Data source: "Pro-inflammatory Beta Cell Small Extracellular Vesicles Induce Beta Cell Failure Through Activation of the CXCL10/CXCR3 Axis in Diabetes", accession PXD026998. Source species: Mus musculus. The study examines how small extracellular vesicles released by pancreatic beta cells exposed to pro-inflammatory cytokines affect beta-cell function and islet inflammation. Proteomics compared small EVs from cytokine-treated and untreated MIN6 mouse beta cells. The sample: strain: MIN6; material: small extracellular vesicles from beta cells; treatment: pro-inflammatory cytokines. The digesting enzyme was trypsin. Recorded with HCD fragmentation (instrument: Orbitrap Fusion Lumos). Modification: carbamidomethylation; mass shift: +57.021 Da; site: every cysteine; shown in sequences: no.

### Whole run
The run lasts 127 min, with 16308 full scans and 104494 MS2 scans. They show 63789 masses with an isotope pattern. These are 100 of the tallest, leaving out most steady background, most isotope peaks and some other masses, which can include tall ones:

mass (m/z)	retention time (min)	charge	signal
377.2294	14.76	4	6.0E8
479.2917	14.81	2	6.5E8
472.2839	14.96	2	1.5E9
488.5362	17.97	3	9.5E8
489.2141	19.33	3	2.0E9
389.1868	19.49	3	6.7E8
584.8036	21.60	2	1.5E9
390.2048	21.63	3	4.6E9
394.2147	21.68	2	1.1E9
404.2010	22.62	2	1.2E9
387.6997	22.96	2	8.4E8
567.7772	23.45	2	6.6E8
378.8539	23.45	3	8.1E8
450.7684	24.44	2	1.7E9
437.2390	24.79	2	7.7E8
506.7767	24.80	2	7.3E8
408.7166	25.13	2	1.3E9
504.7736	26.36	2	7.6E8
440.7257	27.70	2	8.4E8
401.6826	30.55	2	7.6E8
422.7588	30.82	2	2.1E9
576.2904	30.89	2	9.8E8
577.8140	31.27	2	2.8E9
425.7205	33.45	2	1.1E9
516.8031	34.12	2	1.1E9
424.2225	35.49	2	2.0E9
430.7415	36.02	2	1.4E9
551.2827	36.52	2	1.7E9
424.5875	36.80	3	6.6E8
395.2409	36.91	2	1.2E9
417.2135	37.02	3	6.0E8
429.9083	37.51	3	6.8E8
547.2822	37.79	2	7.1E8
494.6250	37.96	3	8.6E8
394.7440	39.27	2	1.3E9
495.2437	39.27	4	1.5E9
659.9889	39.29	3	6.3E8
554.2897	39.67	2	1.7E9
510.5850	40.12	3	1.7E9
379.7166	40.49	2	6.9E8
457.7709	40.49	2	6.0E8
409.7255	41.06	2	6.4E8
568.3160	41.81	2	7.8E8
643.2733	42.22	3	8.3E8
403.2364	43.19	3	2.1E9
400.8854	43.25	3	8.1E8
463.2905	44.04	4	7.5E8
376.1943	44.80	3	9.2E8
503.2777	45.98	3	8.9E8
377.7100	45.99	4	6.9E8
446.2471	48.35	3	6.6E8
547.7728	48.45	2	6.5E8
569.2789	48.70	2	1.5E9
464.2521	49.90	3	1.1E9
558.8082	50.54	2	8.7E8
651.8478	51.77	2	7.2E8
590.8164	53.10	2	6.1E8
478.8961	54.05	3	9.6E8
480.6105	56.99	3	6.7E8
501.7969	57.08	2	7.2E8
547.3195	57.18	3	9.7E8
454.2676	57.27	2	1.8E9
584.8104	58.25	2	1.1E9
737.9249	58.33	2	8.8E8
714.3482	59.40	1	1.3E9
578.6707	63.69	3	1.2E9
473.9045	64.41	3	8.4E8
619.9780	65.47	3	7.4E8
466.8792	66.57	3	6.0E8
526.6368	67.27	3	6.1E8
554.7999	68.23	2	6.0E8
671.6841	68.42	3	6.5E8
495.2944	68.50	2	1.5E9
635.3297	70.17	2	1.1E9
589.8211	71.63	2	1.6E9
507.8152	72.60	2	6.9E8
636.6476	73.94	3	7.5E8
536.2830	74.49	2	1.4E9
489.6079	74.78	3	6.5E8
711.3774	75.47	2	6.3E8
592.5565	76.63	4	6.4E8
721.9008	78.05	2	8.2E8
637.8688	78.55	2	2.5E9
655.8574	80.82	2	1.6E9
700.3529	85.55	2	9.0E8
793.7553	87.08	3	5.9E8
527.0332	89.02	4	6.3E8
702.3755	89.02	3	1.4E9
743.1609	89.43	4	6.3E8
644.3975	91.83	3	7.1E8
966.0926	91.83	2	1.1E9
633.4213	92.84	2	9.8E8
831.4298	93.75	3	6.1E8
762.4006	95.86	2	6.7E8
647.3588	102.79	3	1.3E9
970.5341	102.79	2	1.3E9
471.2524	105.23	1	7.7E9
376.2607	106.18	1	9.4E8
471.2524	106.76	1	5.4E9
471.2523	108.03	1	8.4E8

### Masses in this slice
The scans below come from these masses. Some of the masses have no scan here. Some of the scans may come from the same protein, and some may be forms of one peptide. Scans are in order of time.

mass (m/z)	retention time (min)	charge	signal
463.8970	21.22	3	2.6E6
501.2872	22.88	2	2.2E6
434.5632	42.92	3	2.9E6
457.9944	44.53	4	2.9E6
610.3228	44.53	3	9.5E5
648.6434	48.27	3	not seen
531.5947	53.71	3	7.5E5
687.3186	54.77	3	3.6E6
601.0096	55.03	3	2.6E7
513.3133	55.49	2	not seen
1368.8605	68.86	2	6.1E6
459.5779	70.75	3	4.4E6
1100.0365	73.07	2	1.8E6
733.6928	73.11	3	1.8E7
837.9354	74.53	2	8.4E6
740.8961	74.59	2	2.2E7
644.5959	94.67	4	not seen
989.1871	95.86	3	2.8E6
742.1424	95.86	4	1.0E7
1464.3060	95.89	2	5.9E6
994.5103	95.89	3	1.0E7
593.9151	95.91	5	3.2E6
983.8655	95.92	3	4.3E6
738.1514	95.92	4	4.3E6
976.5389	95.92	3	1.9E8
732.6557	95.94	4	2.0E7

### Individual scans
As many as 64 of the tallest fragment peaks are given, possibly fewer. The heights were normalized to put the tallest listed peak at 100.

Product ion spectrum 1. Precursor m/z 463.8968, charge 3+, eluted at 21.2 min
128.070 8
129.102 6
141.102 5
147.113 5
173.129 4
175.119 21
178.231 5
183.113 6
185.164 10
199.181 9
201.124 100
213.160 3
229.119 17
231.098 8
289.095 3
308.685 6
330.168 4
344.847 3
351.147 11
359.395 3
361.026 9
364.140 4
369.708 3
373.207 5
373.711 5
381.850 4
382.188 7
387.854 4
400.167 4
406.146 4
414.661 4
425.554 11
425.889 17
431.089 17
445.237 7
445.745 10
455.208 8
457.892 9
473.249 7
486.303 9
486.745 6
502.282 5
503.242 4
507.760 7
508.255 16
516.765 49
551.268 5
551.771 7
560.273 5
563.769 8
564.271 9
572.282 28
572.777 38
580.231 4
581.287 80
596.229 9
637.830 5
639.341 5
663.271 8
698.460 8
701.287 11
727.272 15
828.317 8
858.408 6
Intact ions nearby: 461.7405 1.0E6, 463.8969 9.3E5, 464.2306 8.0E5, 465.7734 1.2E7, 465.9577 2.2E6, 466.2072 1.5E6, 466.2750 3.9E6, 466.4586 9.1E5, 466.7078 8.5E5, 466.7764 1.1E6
Fragment matches: y1 (175.12); y4^2 (308.69); y5^2 (373.21); y7^2 (473.25); y8^2 (516.77); y8^3 (344.85); y9^2 (581.29); y10^2 (637.83); y10^3 (425.55); b2 (229.12); y8-18^2 (507.76); y8-17^2 (508.26); y9-18^2 (572.28); y9-17^2 (572.78); a2 (201.12); a3 (330.17); precursor-18^3 (457.89)
Assignment: DLESAEERRER [confident]

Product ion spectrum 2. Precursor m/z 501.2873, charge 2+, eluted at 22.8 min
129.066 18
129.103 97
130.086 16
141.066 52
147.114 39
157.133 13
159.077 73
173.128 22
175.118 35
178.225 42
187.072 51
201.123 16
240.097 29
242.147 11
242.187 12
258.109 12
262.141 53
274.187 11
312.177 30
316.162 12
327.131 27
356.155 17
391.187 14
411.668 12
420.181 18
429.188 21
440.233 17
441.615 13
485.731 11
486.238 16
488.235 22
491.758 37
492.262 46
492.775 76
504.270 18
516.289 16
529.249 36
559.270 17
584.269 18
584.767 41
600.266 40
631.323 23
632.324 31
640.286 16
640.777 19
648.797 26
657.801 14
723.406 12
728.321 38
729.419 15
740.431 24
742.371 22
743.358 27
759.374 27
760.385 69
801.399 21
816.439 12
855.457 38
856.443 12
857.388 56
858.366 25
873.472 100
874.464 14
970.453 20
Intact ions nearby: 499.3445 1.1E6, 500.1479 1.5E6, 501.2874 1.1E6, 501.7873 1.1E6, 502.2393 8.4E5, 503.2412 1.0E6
Fragment matches: y1 (147.11); y2 (262.14); y3 (391.19); y4 (504.27); y5 (632.32); y6 (760.39); y7 (873.47); b2 (242.19); b6 (740.43); b7 (855.46); y1-18 (129.10); y1-17 (130.09); y6-18 (742.37); y6-17 (743.36); y7-17 (856.44); b6-17 (723.41); precursor-17^2 (492.78)
Assignment: KLQQLEDK [confident]

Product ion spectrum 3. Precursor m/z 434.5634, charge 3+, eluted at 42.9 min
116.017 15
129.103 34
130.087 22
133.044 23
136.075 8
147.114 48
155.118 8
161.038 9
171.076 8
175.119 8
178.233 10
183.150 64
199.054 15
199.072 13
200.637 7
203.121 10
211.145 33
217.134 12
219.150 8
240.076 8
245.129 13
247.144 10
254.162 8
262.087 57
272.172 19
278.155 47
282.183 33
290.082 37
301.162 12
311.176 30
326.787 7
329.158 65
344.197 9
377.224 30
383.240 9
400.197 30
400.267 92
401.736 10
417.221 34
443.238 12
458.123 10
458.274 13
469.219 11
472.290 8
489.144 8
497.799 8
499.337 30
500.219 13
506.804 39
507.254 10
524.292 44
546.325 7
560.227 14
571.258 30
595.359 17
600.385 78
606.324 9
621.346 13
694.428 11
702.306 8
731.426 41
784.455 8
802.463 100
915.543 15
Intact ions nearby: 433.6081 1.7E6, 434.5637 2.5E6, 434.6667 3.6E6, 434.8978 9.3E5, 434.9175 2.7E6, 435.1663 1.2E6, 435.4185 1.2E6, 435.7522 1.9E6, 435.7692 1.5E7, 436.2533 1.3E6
Fragment matches: y1 (147.11); y3 (400.27); y3^2 (200.64); y4 (499.34); y5 (600.39); y6 (731.43); y7 (802.46); y7^2 (401.74); y8 (915.54); y8^2 (458.27); y9^2 (506.80); b2 (290.08); b4 (500.22); b5 (571.26); b6 (702.31); y1-18 (129.10); y1-17 (130.09); y3-17 (383.24); y7-18 (784.46); y9-18^2 (497.80); a1 (133.04); a2 (262.09); int PI-28 (183.15); int PI (211.15); int PR (254.16); int PIA (282.18); int IAMT (417.22)
Assignment: CEPIAMTVPRK [confident]

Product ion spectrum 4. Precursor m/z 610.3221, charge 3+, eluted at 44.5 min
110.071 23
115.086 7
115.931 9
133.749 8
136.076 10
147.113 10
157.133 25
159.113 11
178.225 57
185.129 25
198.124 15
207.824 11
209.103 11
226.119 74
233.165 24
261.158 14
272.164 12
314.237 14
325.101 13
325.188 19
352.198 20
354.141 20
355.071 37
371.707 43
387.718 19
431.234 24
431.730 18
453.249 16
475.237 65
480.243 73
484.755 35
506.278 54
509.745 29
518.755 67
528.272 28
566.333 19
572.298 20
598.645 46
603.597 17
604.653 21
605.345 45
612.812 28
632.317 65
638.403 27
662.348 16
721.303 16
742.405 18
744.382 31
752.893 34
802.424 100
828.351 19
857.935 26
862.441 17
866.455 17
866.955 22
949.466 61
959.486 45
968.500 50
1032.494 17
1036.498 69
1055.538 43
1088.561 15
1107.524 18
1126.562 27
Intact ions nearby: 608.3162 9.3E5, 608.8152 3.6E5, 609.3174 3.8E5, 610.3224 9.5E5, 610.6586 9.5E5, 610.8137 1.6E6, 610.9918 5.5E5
Fragment matches: y4 (506.28); y5 (605.35); y6 (742.41); y6^2 (371.71); y8 (968.50); y8^2 (484.76); y9 (1055.54); y9^2 (528.27); y10 (1126.56); y11^2 (632.32); y13^2 (752.89); y14^2 (802.42); y15^2 (866.46); b2 (226.12); b3 (325.19); b4 (453.25); b5 (566.33); b6^2 (352.20); b7^2 (387.72); b8^2 (431.23); b11^2 (612.81); b12^2 (662.35); y13-17^2 (744.38); y15-17^2 (857.94); a2 (198.12); precursor-17^3 (604.65); int HA (209.10); immonium H (110.07); y15^2 M+1 (866.96)
Assignment: PQVQIHASPEHVVMTR [confident]

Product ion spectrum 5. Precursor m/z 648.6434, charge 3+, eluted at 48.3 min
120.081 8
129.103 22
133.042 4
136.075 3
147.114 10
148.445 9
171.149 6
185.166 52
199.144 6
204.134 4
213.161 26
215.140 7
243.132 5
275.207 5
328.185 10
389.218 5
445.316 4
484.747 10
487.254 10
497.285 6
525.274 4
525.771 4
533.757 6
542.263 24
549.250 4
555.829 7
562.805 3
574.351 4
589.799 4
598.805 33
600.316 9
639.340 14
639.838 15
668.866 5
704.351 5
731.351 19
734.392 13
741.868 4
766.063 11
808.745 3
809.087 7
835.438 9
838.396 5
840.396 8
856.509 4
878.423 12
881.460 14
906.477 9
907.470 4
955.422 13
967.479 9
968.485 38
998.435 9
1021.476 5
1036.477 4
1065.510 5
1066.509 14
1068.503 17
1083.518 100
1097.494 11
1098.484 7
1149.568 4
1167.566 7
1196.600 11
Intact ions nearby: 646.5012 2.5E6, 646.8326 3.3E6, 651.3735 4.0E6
Fragment matches: y1 (147.11); y2 (204.13); y5 (487.25); y8 (835.44); y9 (906.48); y10 (1066.51); y10^2 (533.76); b5 (600.32); b6 (731.35); b7 (878.42); y1-18 (129.10); immonium F (120.08); immonium C(cam) (133.04); immonium Y (136.08)
Assignment: RITDNMFCAGYKPGEGK [confident]

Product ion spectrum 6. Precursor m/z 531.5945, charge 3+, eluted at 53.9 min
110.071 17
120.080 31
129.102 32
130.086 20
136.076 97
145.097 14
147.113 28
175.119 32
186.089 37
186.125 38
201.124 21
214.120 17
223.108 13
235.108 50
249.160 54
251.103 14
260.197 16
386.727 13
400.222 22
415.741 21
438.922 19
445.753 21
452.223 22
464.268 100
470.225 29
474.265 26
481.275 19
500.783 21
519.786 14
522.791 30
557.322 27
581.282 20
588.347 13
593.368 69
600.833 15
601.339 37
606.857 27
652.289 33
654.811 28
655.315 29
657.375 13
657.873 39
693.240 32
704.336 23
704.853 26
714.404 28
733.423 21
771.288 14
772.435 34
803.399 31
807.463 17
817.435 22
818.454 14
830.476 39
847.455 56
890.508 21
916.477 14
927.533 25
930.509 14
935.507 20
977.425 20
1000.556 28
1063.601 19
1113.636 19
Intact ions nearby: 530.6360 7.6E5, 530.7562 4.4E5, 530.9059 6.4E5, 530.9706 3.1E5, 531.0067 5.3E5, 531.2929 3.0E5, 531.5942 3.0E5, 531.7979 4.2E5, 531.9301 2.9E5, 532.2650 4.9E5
Fragment matches: y1 (175.12); y5 (652.29); y8 (977.43); y10^2 (581.28); y11^2 (654.81); y12^2 (704.34); b2 (186.09); immonium H (110.07); immonium F (120.08); immonium Y (136.08); y11^2 M+1 (655.32)
Assignment: GQVFALSTHPYGCR [leaning]

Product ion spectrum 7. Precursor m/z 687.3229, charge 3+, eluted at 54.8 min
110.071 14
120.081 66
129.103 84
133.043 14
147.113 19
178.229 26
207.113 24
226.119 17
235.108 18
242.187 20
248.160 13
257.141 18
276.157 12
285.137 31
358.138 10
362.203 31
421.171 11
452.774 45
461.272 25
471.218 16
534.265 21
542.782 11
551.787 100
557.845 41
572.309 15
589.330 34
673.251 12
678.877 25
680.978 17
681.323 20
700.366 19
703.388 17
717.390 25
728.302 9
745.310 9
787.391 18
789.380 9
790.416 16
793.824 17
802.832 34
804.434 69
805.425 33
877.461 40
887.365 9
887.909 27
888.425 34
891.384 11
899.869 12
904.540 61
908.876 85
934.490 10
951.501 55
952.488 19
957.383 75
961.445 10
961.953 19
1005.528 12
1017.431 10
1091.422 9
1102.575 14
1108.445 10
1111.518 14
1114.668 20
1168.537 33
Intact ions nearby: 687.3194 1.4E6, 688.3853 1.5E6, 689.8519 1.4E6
Fragment matches: y1 (147.11); y5 (703.39); y6 (790.42); y7 (877.46); y8 (1005.53); y9 (1102.58); y9^2 (551.79); y14^2 (887.91); y15^2 (961.45); b2 (285.14); b3 (471.22); b7 (957.38); y1-18 (129.10); y9-18^2 (542.78); a2 (257.14); precursor-18^3 (680.98); precursor-17^3 (681.32); immonium H (110.07); immonium F (120.08); y15^2 M+1 (961.95)
Assignment: HFWQQDDPQSSWDRVK selected as M+1 [confident]

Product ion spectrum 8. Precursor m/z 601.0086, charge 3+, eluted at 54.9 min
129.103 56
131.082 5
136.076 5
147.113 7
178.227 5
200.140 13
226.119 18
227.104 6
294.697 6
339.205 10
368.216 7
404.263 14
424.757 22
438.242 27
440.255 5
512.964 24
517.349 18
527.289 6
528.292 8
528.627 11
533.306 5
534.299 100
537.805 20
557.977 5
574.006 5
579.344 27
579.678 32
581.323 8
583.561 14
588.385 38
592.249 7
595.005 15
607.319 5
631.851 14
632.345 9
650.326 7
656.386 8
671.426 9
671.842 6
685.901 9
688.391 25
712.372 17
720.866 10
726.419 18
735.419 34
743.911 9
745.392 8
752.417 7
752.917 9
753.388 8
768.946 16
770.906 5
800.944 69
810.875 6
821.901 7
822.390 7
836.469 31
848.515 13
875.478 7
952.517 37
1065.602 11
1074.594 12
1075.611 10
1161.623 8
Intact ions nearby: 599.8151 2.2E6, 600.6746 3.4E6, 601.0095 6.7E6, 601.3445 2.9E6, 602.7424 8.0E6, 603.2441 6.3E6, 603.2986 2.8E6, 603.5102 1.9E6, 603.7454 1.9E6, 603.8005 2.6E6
Fragment matches: none made
Assignment: no peptide assigned
A peptide near this m/z would explain some peaks: KAPQLTSPELM[Oxidation]ALTRK (3+), giving y1 (147.11); b2 (200.14); y3 (404.26); y4 (517.35); y5 (588.39); b7 (726.42); y6 (735.42); y9 (1074.59); y10 (1161.62)

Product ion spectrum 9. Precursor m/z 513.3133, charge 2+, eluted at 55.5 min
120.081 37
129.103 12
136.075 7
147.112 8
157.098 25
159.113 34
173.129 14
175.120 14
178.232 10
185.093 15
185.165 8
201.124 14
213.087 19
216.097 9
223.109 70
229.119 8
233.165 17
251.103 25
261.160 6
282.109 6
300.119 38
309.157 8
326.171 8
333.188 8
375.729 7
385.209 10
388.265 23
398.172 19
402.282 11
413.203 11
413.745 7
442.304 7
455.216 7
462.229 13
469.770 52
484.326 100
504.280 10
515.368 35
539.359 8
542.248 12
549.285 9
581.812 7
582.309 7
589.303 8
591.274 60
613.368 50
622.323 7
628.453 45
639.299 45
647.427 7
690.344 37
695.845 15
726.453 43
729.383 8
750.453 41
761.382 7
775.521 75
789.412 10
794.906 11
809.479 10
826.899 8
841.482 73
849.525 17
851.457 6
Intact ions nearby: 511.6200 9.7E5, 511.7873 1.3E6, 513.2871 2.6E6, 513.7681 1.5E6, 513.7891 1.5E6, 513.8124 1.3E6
Fragment matches: y1 (147.11); y3 (402.28); y4 (515.37); y5 (628.45); y6 (775.52); y6^2 (388.27); b2 (251.10); b3 (398.17); y1-18 (129.10); a2 (223.11); immonium F (120.08); immonium Y (136.08)
Assignment: SYFLIVRK [confident]
Likely interfering peptide: SPDLEPVLR (2+), giving y1 (175.12); b2 (185.09); b3 (300.12); b4 (413.20); y4 (484.33); b5 (542.25); y5 (613.37); b6 (639.30); y6 (726.45); y7 (841.48); b8 (851.46)

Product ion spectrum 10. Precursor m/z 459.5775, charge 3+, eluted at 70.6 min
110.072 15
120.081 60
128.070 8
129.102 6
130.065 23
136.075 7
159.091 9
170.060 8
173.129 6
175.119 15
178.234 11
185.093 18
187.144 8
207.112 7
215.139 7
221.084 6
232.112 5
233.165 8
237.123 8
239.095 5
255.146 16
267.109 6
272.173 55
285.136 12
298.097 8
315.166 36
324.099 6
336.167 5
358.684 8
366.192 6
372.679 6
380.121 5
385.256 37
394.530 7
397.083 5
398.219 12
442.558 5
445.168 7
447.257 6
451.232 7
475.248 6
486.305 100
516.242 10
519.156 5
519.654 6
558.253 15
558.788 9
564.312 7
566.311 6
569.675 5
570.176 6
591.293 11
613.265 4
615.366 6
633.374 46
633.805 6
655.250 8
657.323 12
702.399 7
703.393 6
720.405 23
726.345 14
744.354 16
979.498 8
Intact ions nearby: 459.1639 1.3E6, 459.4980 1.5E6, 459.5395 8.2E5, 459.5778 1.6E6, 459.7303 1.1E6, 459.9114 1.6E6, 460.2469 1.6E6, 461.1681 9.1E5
Fragment matches: y1 (175.12); y2 (272.17); y3 (385.26); y4 (486.31); y5 (633.37); y6 (720.41); y8 (979.50); y9^2 (558.79); b3 (398.22); b4 (558.25); b5 (657.32); b6 (744.35); b6^2 (372.68); y2-17 (255.15); y5-18 (615.37); y6-18 (702.40); b6-18 (726.35); a2 (233.17); int TL-28 (187.14); int TL (215.14); int FH (285.14); int HC (298.10); int FHC (445.17); immonium H (110.07); immonium F (120.08)
Assignment: LFHCVSFTLPR [confident]

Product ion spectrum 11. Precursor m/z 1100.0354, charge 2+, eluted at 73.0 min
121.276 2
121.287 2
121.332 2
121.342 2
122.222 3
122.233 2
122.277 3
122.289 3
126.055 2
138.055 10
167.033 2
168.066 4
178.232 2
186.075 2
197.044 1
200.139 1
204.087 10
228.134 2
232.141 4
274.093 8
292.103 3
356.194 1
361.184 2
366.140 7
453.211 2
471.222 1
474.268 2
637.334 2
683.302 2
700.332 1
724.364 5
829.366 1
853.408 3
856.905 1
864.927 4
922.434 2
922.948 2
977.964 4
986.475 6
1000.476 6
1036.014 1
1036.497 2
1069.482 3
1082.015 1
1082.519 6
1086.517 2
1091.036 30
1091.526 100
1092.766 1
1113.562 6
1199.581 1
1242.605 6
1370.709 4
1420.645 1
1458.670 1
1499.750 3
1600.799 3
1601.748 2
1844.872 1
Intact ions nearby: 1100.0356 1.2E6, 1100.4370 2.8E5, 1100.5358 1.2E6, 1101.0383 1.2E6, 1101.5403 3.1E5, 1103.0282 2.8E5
Fragment matches: y2 (232.14); y3 (361.18); y4 (474.27); y5 (637.33); y6 (724.36); y7 (853.41); y8 (1000.48); y9 (1113.56); y10 (1242.61); y11 (1370.71); y12 (1499.75); y13 (1600.80); y14^2 (864.93); y15^2 (922.43); y16^2 (986.48); y17^2 (1036.01); b2 (228.13); b3 (356.19); b4 (471.22); b6 (700.33); b7 (829.37); b9 (1086.52); b10 (1199.58); y16-17^2 (977.96); b4-18 (453.21); b6-17 (683.30); b9-17 (1069.48); b12-17 (1458.67); a2 (200.14); precursor-18^2 (1091.04); precursor-17^2 (1091.53)
Assignment: QVQDQTEKELFESYIEGR [confident]

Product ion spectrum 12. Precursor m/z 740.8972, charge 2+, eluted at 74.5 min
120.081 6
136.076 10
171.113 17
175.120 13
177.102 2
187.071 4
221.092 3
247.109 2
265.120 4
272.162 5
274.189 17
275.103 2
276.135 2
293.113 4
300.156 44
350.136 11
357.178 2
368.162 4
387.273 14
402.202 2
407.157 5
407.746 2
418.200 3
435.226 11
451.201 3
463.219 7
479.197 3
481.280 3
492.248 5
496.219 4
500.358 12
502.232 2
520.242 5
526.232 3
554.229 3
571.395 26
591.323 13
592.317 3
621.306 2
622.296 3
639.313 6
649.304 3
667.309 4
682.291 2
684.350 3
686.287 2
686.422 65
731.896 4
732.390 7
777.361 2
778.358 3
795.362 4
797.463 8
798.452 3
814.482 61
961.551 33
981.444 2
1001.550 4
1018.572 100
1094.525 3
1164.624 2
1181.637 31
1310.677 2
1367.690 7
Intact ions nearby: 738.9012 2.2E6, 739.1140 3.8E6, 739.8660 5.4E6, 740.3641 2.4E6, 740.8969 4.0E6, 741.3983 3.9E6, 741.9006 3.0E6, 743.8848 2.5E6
Fragment matches: y1 (175.12); y10 (1181.64); y10^2 (591.32); y11 (1310.68); b2 (171.11); b3 (300.16); b4 (357.18); b6 (622.30); y10-17 (1164.62); a3 (272.16); precursor-18^2 (731.90); precursor-17^2 (732.39)
Assignment: VAEGQHKEAKLDR [doubtful]

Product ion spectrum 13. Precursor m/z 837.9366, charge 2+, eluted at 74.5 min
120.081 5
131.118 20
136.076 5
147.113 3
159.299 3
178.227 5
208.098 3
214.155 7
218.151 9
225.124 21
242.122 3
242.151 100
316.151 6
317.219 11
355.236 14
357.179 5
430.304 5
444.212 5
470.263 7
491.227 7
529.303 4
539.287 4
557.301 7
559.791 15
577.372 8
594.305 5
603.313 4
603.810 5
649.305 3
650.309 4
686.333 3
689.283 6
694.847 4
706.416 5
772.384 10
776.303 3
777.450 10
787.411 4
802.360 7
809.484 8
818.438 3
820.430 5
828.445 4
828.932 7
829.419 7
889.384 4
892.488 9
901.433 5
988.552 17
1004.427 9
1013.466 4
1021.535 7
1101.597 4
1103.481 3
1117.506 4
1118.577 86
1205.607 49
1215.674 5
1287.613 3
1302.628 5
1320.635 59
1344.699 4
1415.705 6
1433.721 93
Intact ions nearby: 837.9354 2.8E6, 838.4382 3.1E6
Fragment matches: y1 (147.11); y2 (218.15); y3 (317.22); y4 (430.30); y5 (577.37); y6 (706.42); y7 (777.45); y8 (892.49); y10 (1118.58); y10^2 (559.79); y11 (1205.61); y11^2 (603.31); y12 (1320.64); y13 (1433.72); b2 (242.15); b3 (355.24); b4 (470.26); b5 (557.30); y11-18^2 (594.31); y12-18 (1302.63); y13-18 (1415.71); y14-18^2 (772.38); b2-17 (225.12); b5-18 (539.29); a2 (214.16); a5 (529.30); precursor-18^2 (828.93); precursor-17^2 (829.42); int LDS (316.15); int QLD (357.18); int QLDS (444.21); int PEDAEF (689.28); immonium F (120.08); y11^2 M+1 (603.81)
Assignment: LQLDSPEDAEFIVAK [confident]

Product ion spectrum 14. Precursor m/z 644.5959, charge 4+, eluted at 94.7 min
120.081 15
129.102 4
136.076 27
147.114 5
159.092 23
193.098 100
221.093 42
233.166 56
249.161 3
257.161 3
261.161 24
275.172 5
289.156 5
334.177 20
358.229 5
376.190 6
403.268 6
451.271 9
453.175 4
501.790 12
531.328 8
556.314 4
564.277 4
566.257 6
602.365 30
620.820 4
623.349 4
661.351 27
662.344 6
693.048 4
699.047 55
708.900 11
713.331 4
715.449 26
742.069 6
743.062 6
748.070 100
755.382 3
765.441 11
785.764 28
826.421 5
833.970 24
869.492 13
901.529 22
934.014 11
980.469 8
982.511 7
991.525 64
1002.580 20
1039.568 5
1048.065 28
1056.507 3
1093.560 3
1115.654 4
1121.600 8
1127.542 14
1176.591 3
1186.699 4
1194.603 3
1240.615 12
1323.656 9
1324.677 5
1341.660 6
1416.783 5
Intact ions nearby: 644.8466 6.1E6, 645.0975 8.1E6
Fragment matches: y1 (147.11); y2 (275.17); y3 (403.27); y4 (531.33); y5 (602.37); y6 (715.45); y6^2 (358.23); y7 (901.53); y7^2 (451.27); y8 (1002.58); y8^2 (501.79); y9 (1115.65); y10 (1186.70); y12 (1416.78); y12^2 (708.90); y13^2 (765.44); y14^2 (833.97); y14^3 (556.31); y15^2 (869.49); y16^2 (934.01); y17^2 (991.53); y17^3 (661.35); y18^2 (1048.07); y18^3 (699.05); y19^2 (1121.60); y19^3 (748.07); y20^3 (785.76); b2 (221.09); b3 (334.18); y1-18 (129.10); y2-18 (257.16); y17-18^2 (982.51); a2 (193.10); int IF-28 (233.17); int IF (261.16); int FID (376.19); int DEAH (453.18); immonium F (120.08); immonium Y (136.08); immonium W (159.09)
Assignment: GYIFIDEAHITEALTWLAQKQK [confident]

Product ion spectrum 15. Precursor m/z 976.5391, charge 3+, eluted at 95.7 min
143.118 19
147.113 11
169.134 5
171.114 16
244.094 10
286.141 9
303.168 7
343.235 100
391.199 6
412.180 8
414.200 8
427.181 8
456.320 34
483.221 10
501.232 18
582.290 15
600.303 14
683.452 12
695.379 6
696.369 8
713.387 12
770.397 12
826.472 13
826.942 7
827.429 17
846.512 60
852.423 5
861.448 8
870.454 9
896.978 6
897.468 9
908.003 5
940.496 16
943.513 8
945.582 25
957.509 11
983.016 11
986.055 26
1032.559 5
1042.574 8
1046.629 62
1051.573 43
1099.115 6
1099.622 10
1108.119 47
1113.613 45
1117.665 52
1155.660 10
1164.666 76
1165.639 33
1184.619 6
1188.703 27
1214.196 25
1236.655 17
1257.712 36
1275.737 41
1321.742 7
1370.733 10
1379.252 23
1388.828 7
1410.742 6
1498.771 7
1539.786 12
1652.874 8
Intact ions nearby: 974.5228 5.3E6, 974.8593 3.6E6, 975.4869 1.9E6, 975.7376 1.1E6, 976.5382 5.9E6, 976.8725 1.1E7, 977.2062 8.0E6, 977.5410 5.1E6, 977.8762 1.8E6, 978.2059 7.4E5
Fragment matches: y1 (147.11); y3 (343.24); y4 (456.32); y6 (683.45); y7 (846.51); y8 (945.58); y9 (1046.63); y10 (1117.67); y11 (1188.70); y12 (1275.74); y13 (1388.83); y17^2 (908.00); y18^2 (986.06); y19^2 (1051.57); y20^2 (1108.12); y21^2 (1164.67); y22^2 (1214.20); y23^2 (1257.71); y24^2 (1321.74); y25^2 (1379.25); b2 (171.11); b3 (286.14); b4 (414.20); b5 (501.23); b6 (600.30); b7 (713.39); b8 (826.47); b9 (957.51); b10 (1113.61); b13 (1410.74); b14 (1539.79); b14^2 (770.40); b15 (1652.87); b15^2 (826.94); b16^2 (870.45); b23^2 (1236.66); y19-18^2 (1042.57); y20-18^2 (1099.12); y21-18^2 (1155.66); y25-17^2 (1370.73); b5-18 (483.22); b6-18 (582.29); b7-18 (695.38); b16-18^2 (861.45); b17-18^2 (896.98); b17-17^2 (897.47); b19-18^2 (983.02); a2 (143.12); int DQ (244.09); int YNL (391.20); y20-18^2 M+1 (1099.62)
Assignment: AVDQSVLLMRPEAELSAATVYNLLPVK [confident]

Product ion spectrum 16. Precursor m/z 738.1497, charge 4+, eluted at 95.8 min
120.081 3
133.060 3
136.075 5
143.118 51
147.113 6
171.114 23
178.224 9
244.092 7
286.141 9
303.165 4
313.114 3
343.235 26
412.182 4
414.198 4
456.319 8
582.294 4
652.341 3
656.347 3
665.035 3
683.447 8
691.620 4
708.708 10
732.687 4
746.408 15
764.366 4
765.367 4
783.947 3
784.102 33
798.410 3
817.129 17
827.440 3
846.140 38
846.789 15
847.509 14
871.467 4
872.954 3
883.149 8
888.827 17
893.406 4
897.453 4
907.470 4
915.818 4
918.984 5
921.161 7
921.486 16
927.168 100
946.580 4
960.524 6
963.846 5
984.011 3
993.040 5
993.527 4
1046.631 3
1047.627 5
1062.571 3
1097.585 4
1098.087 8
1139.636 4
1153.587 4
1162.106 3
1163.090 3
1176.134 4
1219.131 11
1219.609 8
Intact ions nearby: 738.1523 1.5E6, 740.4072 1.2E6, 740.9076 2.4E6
Compared with scan 15, this peptide measures about 21.97 Da heavier. The peaks in common include that scan's b2, b3, b4, y1, y3, y4, y6 and y9. Shifted by that mass, divided by the ion's charge: that scan's y17^2 to 918.98, y19^2 to 1062.57.
Fragment matches: y1 (147.11); y3 (343.24); y4 (456.32); y6 (683.45); y9 (1046.63); y17^2 (918.98); y18^3 (665.04); y19^2 (1062.57); y19^3 (708.71); y20^3 (746.41); y21^3 (784.10); y22^3 (817.13); y23^3 (846.14); y24^3 (888.83); y25^3 (927.17); b2 (171.11); b3 (286.14); b4 (414.20); b6-18 (582.29); a2 (143.12); int DQ (244.09); immonium Y (136.08)
Assignment: AVDQSVLLMRPEAELSAATVYNLLPVK with a sodium ion in place of a proton (+21.982 Da) (unlocalised) [fairly confident]

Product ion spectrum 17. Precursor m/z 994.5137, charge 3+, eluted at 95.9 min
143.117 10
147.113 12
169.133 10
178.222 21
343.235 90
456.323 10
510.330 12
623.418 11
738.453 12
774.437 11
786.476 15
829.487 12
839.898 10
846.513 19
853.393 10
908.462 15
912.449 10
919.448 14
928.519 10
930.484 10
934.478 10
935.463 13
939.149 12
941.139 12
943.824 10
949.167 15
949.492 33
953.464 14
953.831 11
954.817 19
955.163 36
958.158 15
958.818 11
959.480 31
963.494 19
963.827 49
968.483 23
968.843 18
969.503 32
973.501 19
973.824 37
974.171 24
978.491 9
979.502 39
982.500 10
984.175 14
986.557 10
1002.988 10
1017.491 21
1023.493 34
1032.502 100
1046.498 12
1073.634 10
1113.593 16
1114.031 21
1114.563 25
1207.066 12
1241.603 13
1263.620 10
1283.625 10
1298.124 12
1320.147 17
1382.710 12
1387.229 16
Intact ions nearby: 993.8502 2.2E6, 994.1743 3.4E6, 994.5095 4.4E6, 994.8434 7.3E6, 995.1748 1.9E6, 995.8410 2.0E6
Fragment matches: none made
Assignment: not identified

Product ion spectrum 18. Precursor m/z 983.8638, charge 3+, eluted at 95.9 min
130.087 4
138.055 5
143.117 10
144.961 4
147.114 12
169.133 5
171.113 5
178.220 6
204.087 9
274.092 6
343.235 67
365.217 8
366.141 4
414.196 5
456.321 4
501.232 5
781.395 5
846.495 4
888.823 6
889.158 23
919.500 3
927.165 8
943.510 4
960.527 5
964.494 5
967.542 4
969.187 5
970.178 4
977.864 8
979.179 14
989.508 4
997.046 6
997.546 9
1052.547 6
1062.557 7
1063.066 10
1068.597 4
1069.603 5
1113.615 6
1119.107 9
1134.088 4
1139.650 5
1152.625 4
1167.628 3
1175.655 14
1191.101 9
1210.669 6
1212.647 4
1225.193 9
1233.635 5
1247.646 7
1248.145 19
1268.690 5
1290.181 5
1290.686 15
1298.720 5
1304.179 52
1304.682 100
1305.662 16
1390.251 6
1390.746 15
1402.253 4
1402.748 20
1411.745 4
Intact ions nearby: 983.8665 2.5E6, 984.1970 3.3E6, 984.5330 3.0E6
Same neutral mass and time as scan 16, whose b2, b4, y3, y4, y19^2, y24^3 and y25^3 are here too. So this is probably the same peptide, although on its own this scan gives no match.
Fragment matches: none made
Assignment: no confident match

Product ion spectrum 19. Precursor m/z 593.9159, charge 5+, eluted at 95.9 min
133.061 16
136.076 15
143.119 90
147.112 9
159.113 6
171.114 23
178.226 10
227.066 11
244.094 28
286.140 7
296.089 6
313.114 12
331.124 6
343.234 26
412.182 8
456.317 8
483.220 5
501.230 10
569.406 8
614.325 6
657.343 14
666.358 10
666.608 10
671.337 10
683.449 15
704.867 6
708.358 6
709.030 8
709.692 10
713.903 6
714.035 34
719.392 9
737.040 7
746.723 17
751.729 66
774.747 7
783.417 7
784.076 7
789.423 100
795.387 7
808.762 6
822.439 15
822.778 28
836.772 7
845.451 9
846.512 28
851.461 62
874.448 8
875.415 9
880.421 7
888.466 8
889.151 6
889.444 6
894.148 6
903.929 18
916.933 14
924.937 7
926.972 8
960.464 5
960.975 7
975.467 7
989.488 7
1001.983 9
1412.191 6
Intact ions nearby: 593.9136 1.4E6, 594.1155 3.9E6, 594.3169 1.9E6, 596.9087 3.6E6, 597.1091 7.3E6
Compared with scan 15, this peptide measures about 37.95 Da heavier. The peaks in common include scan 15's b2, b3, b5, y1, y3, y4, y6 and y7. Moved by the same mass, divided by the ion's charge: scan 15's b16^2 to 889.44, y17^2 to 926.97.
Fragment matches: y1 (147.11); y3 (343.23); y4 (456.32); y5 (569.41); y6 (683.45); y7 (846.51); y17^2 (926.97); y19^3 (714.04); y20^3 (751.73); y21^3 (789.42); y22^3 (822.44); y23^3 (851.46); y24^3 (894.15); b2 (171.11); b3 (286.14); b5 (501.23); b16^2 (889.44); b17^2 (924.94); b18^2 (960.46); b5-18 (483.22); b16-18^2 (880.42); b19-18^2 (1001.98); a2 (143.12); int DQ (244.09); int DQS-18 (313.11); int DQS (331.12); immonium Y (136.08); y22^3 M+1 (822.78)
Assignment: AVDQSVLLMRPEAELSAATVYNLLPVK with a calcium ion in place of two protons (+37.947 Da) (unlocalised) [fairly confident]

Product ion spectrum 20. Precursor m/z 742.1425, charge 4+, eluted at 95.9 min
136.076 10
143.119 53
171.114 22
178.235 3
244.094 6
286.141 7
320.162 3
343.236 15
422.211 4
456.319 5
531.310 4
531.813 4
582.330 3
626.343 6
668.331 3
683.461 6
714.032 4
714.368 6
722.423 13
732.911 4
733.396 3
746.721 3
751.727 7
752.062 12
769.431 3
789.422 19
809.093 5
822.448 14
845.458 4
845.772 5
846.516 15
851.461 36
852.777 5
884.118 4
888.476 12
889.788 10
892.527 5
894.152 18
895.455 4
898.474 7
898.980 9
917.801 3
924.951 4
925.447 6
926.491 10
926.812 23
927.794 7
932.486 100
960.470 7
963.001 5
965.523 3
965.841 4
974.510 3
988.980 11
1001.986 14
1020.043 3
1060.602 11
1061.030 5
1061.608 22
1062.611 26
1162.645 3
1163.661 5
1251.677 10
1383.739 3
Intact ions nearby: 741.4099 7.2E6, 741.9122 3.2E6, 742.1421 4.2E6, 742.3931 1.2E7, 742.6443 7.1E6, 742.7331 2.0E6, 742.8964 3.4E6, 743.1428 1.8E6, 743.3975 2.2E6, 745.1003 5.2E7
The same neutral mass as scan 19, in a different charge state and at about the same time. Recurring here: scan 19's y4, y7, y19^3, y20^3, y21^3, y22^3, y23^3 and y24^3.
Fragment matches: y3 (343.24); y4 (456.32); y7 (846.52); y19^3 (714.03); y20^3 (751.73); y21^3 (789.42); y22^3 (822.45); y23^3 (851.46); y24^3 (894.15); y25^3 (932.49); y26^3 (965.52); b2 (171.11); b3 (286.14); b17^2 (924.95); b18^2 (960.47); b19-18^2 (1001.99); a2 (143.12); int DQ (244.09); immonium Y (136.08); y19^3 M+1 (714.37); y20^3 M+1 (752.06); b17^2 M+1 (925.45)
Assignment: AVDQSVLLMRPEAELSAATVYNLLPVK and a calcium ion in place of two protons (+37.947 Da), position not fixed by the fragments [fairly confident]

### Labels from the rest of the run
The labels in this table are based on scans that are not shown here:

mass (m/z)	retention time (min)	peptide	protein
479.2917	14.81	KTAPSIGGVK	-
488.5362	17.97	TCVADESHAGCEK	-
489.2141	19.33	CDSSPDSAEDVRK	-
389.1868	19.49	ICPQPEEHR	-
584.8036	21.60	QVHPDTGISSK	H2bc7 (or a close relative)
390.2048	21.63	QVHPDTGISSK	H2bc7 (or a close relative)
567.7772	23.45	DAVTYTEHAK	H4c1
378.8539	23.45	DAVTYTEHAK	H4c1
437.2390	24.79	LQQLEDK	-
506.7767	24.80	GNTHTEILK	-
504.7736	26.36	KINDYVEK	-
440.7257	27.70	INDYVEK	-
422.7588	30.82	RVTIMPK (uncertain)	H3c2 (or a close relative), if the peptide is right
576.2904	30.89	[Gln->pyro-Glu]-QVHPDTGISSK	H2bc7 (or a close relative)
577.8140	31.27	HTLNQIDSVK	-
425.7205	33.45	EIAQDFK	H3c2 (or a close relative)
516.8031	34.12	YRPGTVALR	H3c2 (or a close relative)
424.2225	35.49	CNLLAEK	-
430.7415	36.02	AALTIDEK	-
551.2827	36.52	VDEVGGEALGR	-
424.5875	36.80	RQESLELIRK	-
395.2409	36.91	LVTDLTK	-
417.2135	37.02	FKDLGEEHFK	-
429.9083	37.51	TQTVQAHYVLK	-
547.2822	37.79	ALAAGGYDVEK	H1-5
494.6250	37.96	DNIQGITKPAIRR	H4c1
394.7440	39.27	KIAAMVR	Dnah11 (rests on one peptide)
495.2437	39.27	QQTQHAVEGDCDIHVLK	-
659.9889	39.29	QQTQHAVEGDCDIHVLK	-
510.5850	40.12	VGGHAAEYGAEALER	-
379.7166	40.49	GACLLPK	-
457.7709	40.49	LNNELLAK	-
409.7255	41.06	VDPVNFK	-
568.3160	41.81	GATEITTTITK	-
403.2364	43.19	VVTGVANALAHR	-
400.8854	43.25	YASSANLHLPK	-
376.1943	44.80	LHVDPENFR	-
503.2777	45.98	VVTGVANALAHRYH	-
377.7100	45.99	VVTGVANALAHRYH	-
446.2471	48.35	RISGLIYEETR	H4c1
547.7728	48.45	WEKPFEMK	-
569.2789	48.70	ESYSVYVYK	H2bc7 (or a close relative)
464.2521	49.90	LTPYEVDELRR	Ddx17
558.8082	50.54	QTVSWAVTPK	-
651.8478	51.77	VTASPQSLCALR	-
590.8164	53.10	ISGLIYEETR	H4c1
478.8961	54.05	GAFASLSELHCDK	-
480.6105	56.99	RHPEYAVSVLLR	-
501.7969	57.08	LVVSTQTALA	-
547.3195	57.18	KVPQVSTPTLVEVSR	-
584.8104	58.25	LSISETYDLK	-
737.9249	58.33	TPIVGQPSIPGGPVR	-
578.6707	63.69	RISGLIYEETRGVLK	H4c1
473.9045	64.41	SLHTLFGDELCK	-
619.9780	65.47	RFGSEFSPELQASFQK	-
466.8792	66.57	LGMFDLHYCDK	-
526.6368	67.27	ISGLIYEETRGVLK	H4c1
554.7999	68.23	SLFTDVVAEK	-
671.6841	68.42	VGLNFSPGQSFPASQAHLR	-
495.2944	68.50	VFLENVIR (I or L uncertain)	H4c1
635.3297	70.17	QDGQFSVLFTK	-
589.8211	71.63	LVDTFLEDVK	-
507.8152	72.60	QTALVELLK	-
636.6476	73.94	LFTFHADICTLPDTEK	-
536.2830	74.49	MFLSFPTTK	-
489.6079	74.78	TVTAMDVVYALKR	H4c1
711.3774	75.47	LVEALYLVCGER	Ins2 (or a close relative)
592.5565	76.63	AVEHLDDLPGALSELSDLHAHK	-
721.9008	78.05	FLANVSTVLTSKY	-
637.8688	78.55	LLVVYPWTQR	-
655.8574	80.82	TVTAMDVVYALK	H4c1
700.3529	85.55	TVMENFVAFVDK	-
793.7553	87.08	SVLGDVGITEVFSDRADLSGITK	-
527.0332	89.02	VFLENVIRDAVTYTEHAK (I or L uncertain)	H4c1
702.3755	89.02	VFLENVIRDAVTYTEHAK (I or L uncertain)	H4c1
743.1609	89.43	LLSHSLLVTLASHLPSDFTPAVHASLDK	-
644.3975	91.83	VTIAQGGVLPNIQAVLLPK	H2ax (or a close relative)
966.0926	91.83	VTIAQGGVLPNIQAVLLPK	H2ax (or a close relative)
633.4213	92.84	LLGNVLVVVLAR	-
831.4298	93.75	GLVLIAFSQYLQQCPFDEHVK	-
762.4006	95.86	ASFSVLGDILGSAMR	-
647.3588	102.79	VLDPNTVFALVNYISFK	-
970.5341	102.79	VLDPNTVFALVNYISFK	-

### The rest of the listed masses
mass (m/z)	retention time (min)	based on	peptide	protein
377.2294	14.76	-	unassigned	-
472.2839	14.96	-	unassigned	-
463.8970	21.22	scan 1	DLESAEERRER	Psmd3
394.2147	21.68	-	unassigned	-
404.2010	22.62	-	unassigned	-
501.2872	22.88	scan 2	KLQQLEDK	-
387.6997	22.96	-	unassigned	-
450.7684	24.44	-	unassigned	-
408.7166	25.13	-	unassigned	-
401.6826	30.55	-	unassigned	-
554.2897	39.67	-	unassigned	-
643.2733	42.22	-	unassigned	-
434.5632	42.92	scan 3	CEPIAMTVPRK	-
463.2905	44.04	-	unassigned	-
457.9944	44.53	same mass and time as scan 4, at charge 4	PQVQIHASPEHVVMTR	-
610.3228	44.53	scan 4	PQVQIHASPEHVVMTR	-
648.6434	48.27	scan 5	RITDNMFCAGYKPGEGK	-
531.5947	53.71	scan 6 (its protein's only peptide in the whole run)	GQVFALSTHPYGCR (uncertain)	Pum1, if the peptide is right (rests on one peptide)
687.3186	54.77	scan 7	HFWQQDDPQSSWDRVK selected as M+1	-
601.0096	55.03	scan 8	unassigned	-
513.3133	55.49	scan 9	SYFLIVRK	Dnm1l
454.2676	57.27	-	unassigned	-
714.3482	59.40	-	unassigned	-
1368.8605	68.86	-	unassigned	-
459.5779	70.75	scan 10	LFHCVSFTLPR	-
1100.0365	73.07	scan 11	QVQDQTEKELFESYIEGR	-
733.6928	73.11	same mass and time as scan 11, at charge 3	QVQDQTEKELFESYIEGR	-
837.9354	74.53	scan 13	LQLDSPEDAEFIVAK	Psmd3
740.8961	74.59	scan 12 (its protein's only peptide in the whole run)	VAEGQHKEAKLDR (only a guess)	Lonp2, if the peptide is right (rests on one peptide)
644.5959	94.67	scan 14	GYIFIDEAHITEALTWLAQKQK	-
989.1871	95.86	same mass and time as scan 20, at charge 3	AVDQSVLLMRPEAELSAATVYNLLPVK, carrying a calcium ion in place of two protons (+37.947 Da) at an undetermined site	-
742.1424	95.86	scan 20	AVDQSVLLMRPEAELSAATVYNLLPVK with a calcium ion in place of two protons (+37.947 Da) (unlocalised)	-
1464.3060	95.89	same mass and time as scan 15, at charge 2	AVDQSVLLMRPEAELSAATVYNLLPVK	-
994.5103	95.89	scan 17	unassigned	-
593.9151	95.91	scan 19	AVDQSVLLMRPEAELSAATVYNLLPVK, carrying a calcium ion in place of two protons (+37.947 Da) at an undetermined site	-
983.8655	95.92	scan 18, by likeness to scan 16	AVDQSVLLMRPEAELSAATVYNLLPVK + a sodium ion in place of a proton (+21.982 Da) (site open)	-
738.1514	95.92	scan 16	AVDQSVLLMRPEAELSAATVYNLLPVK + a sodium ion in place of a proton (+21.982 Da) (site open)	-
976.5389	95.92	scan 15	AVDQSVLLMRPEAELSAATVYNLLPVK	-
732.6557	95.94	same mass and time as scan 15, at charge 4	AVDQSVLLMRPEAELSAATVYNLLPVK	-
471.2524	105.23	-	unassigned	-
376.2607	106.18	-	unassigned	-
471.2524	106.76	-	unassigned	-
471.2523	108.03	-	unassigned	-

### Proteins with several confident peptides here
- Scans 1 and 13: 2 peptides of 26S proteasome non-ATPase regulatory subunit 3 (Psmd3, P14685). These scans cover residues 422-436 and 500-510 of its 530 residues.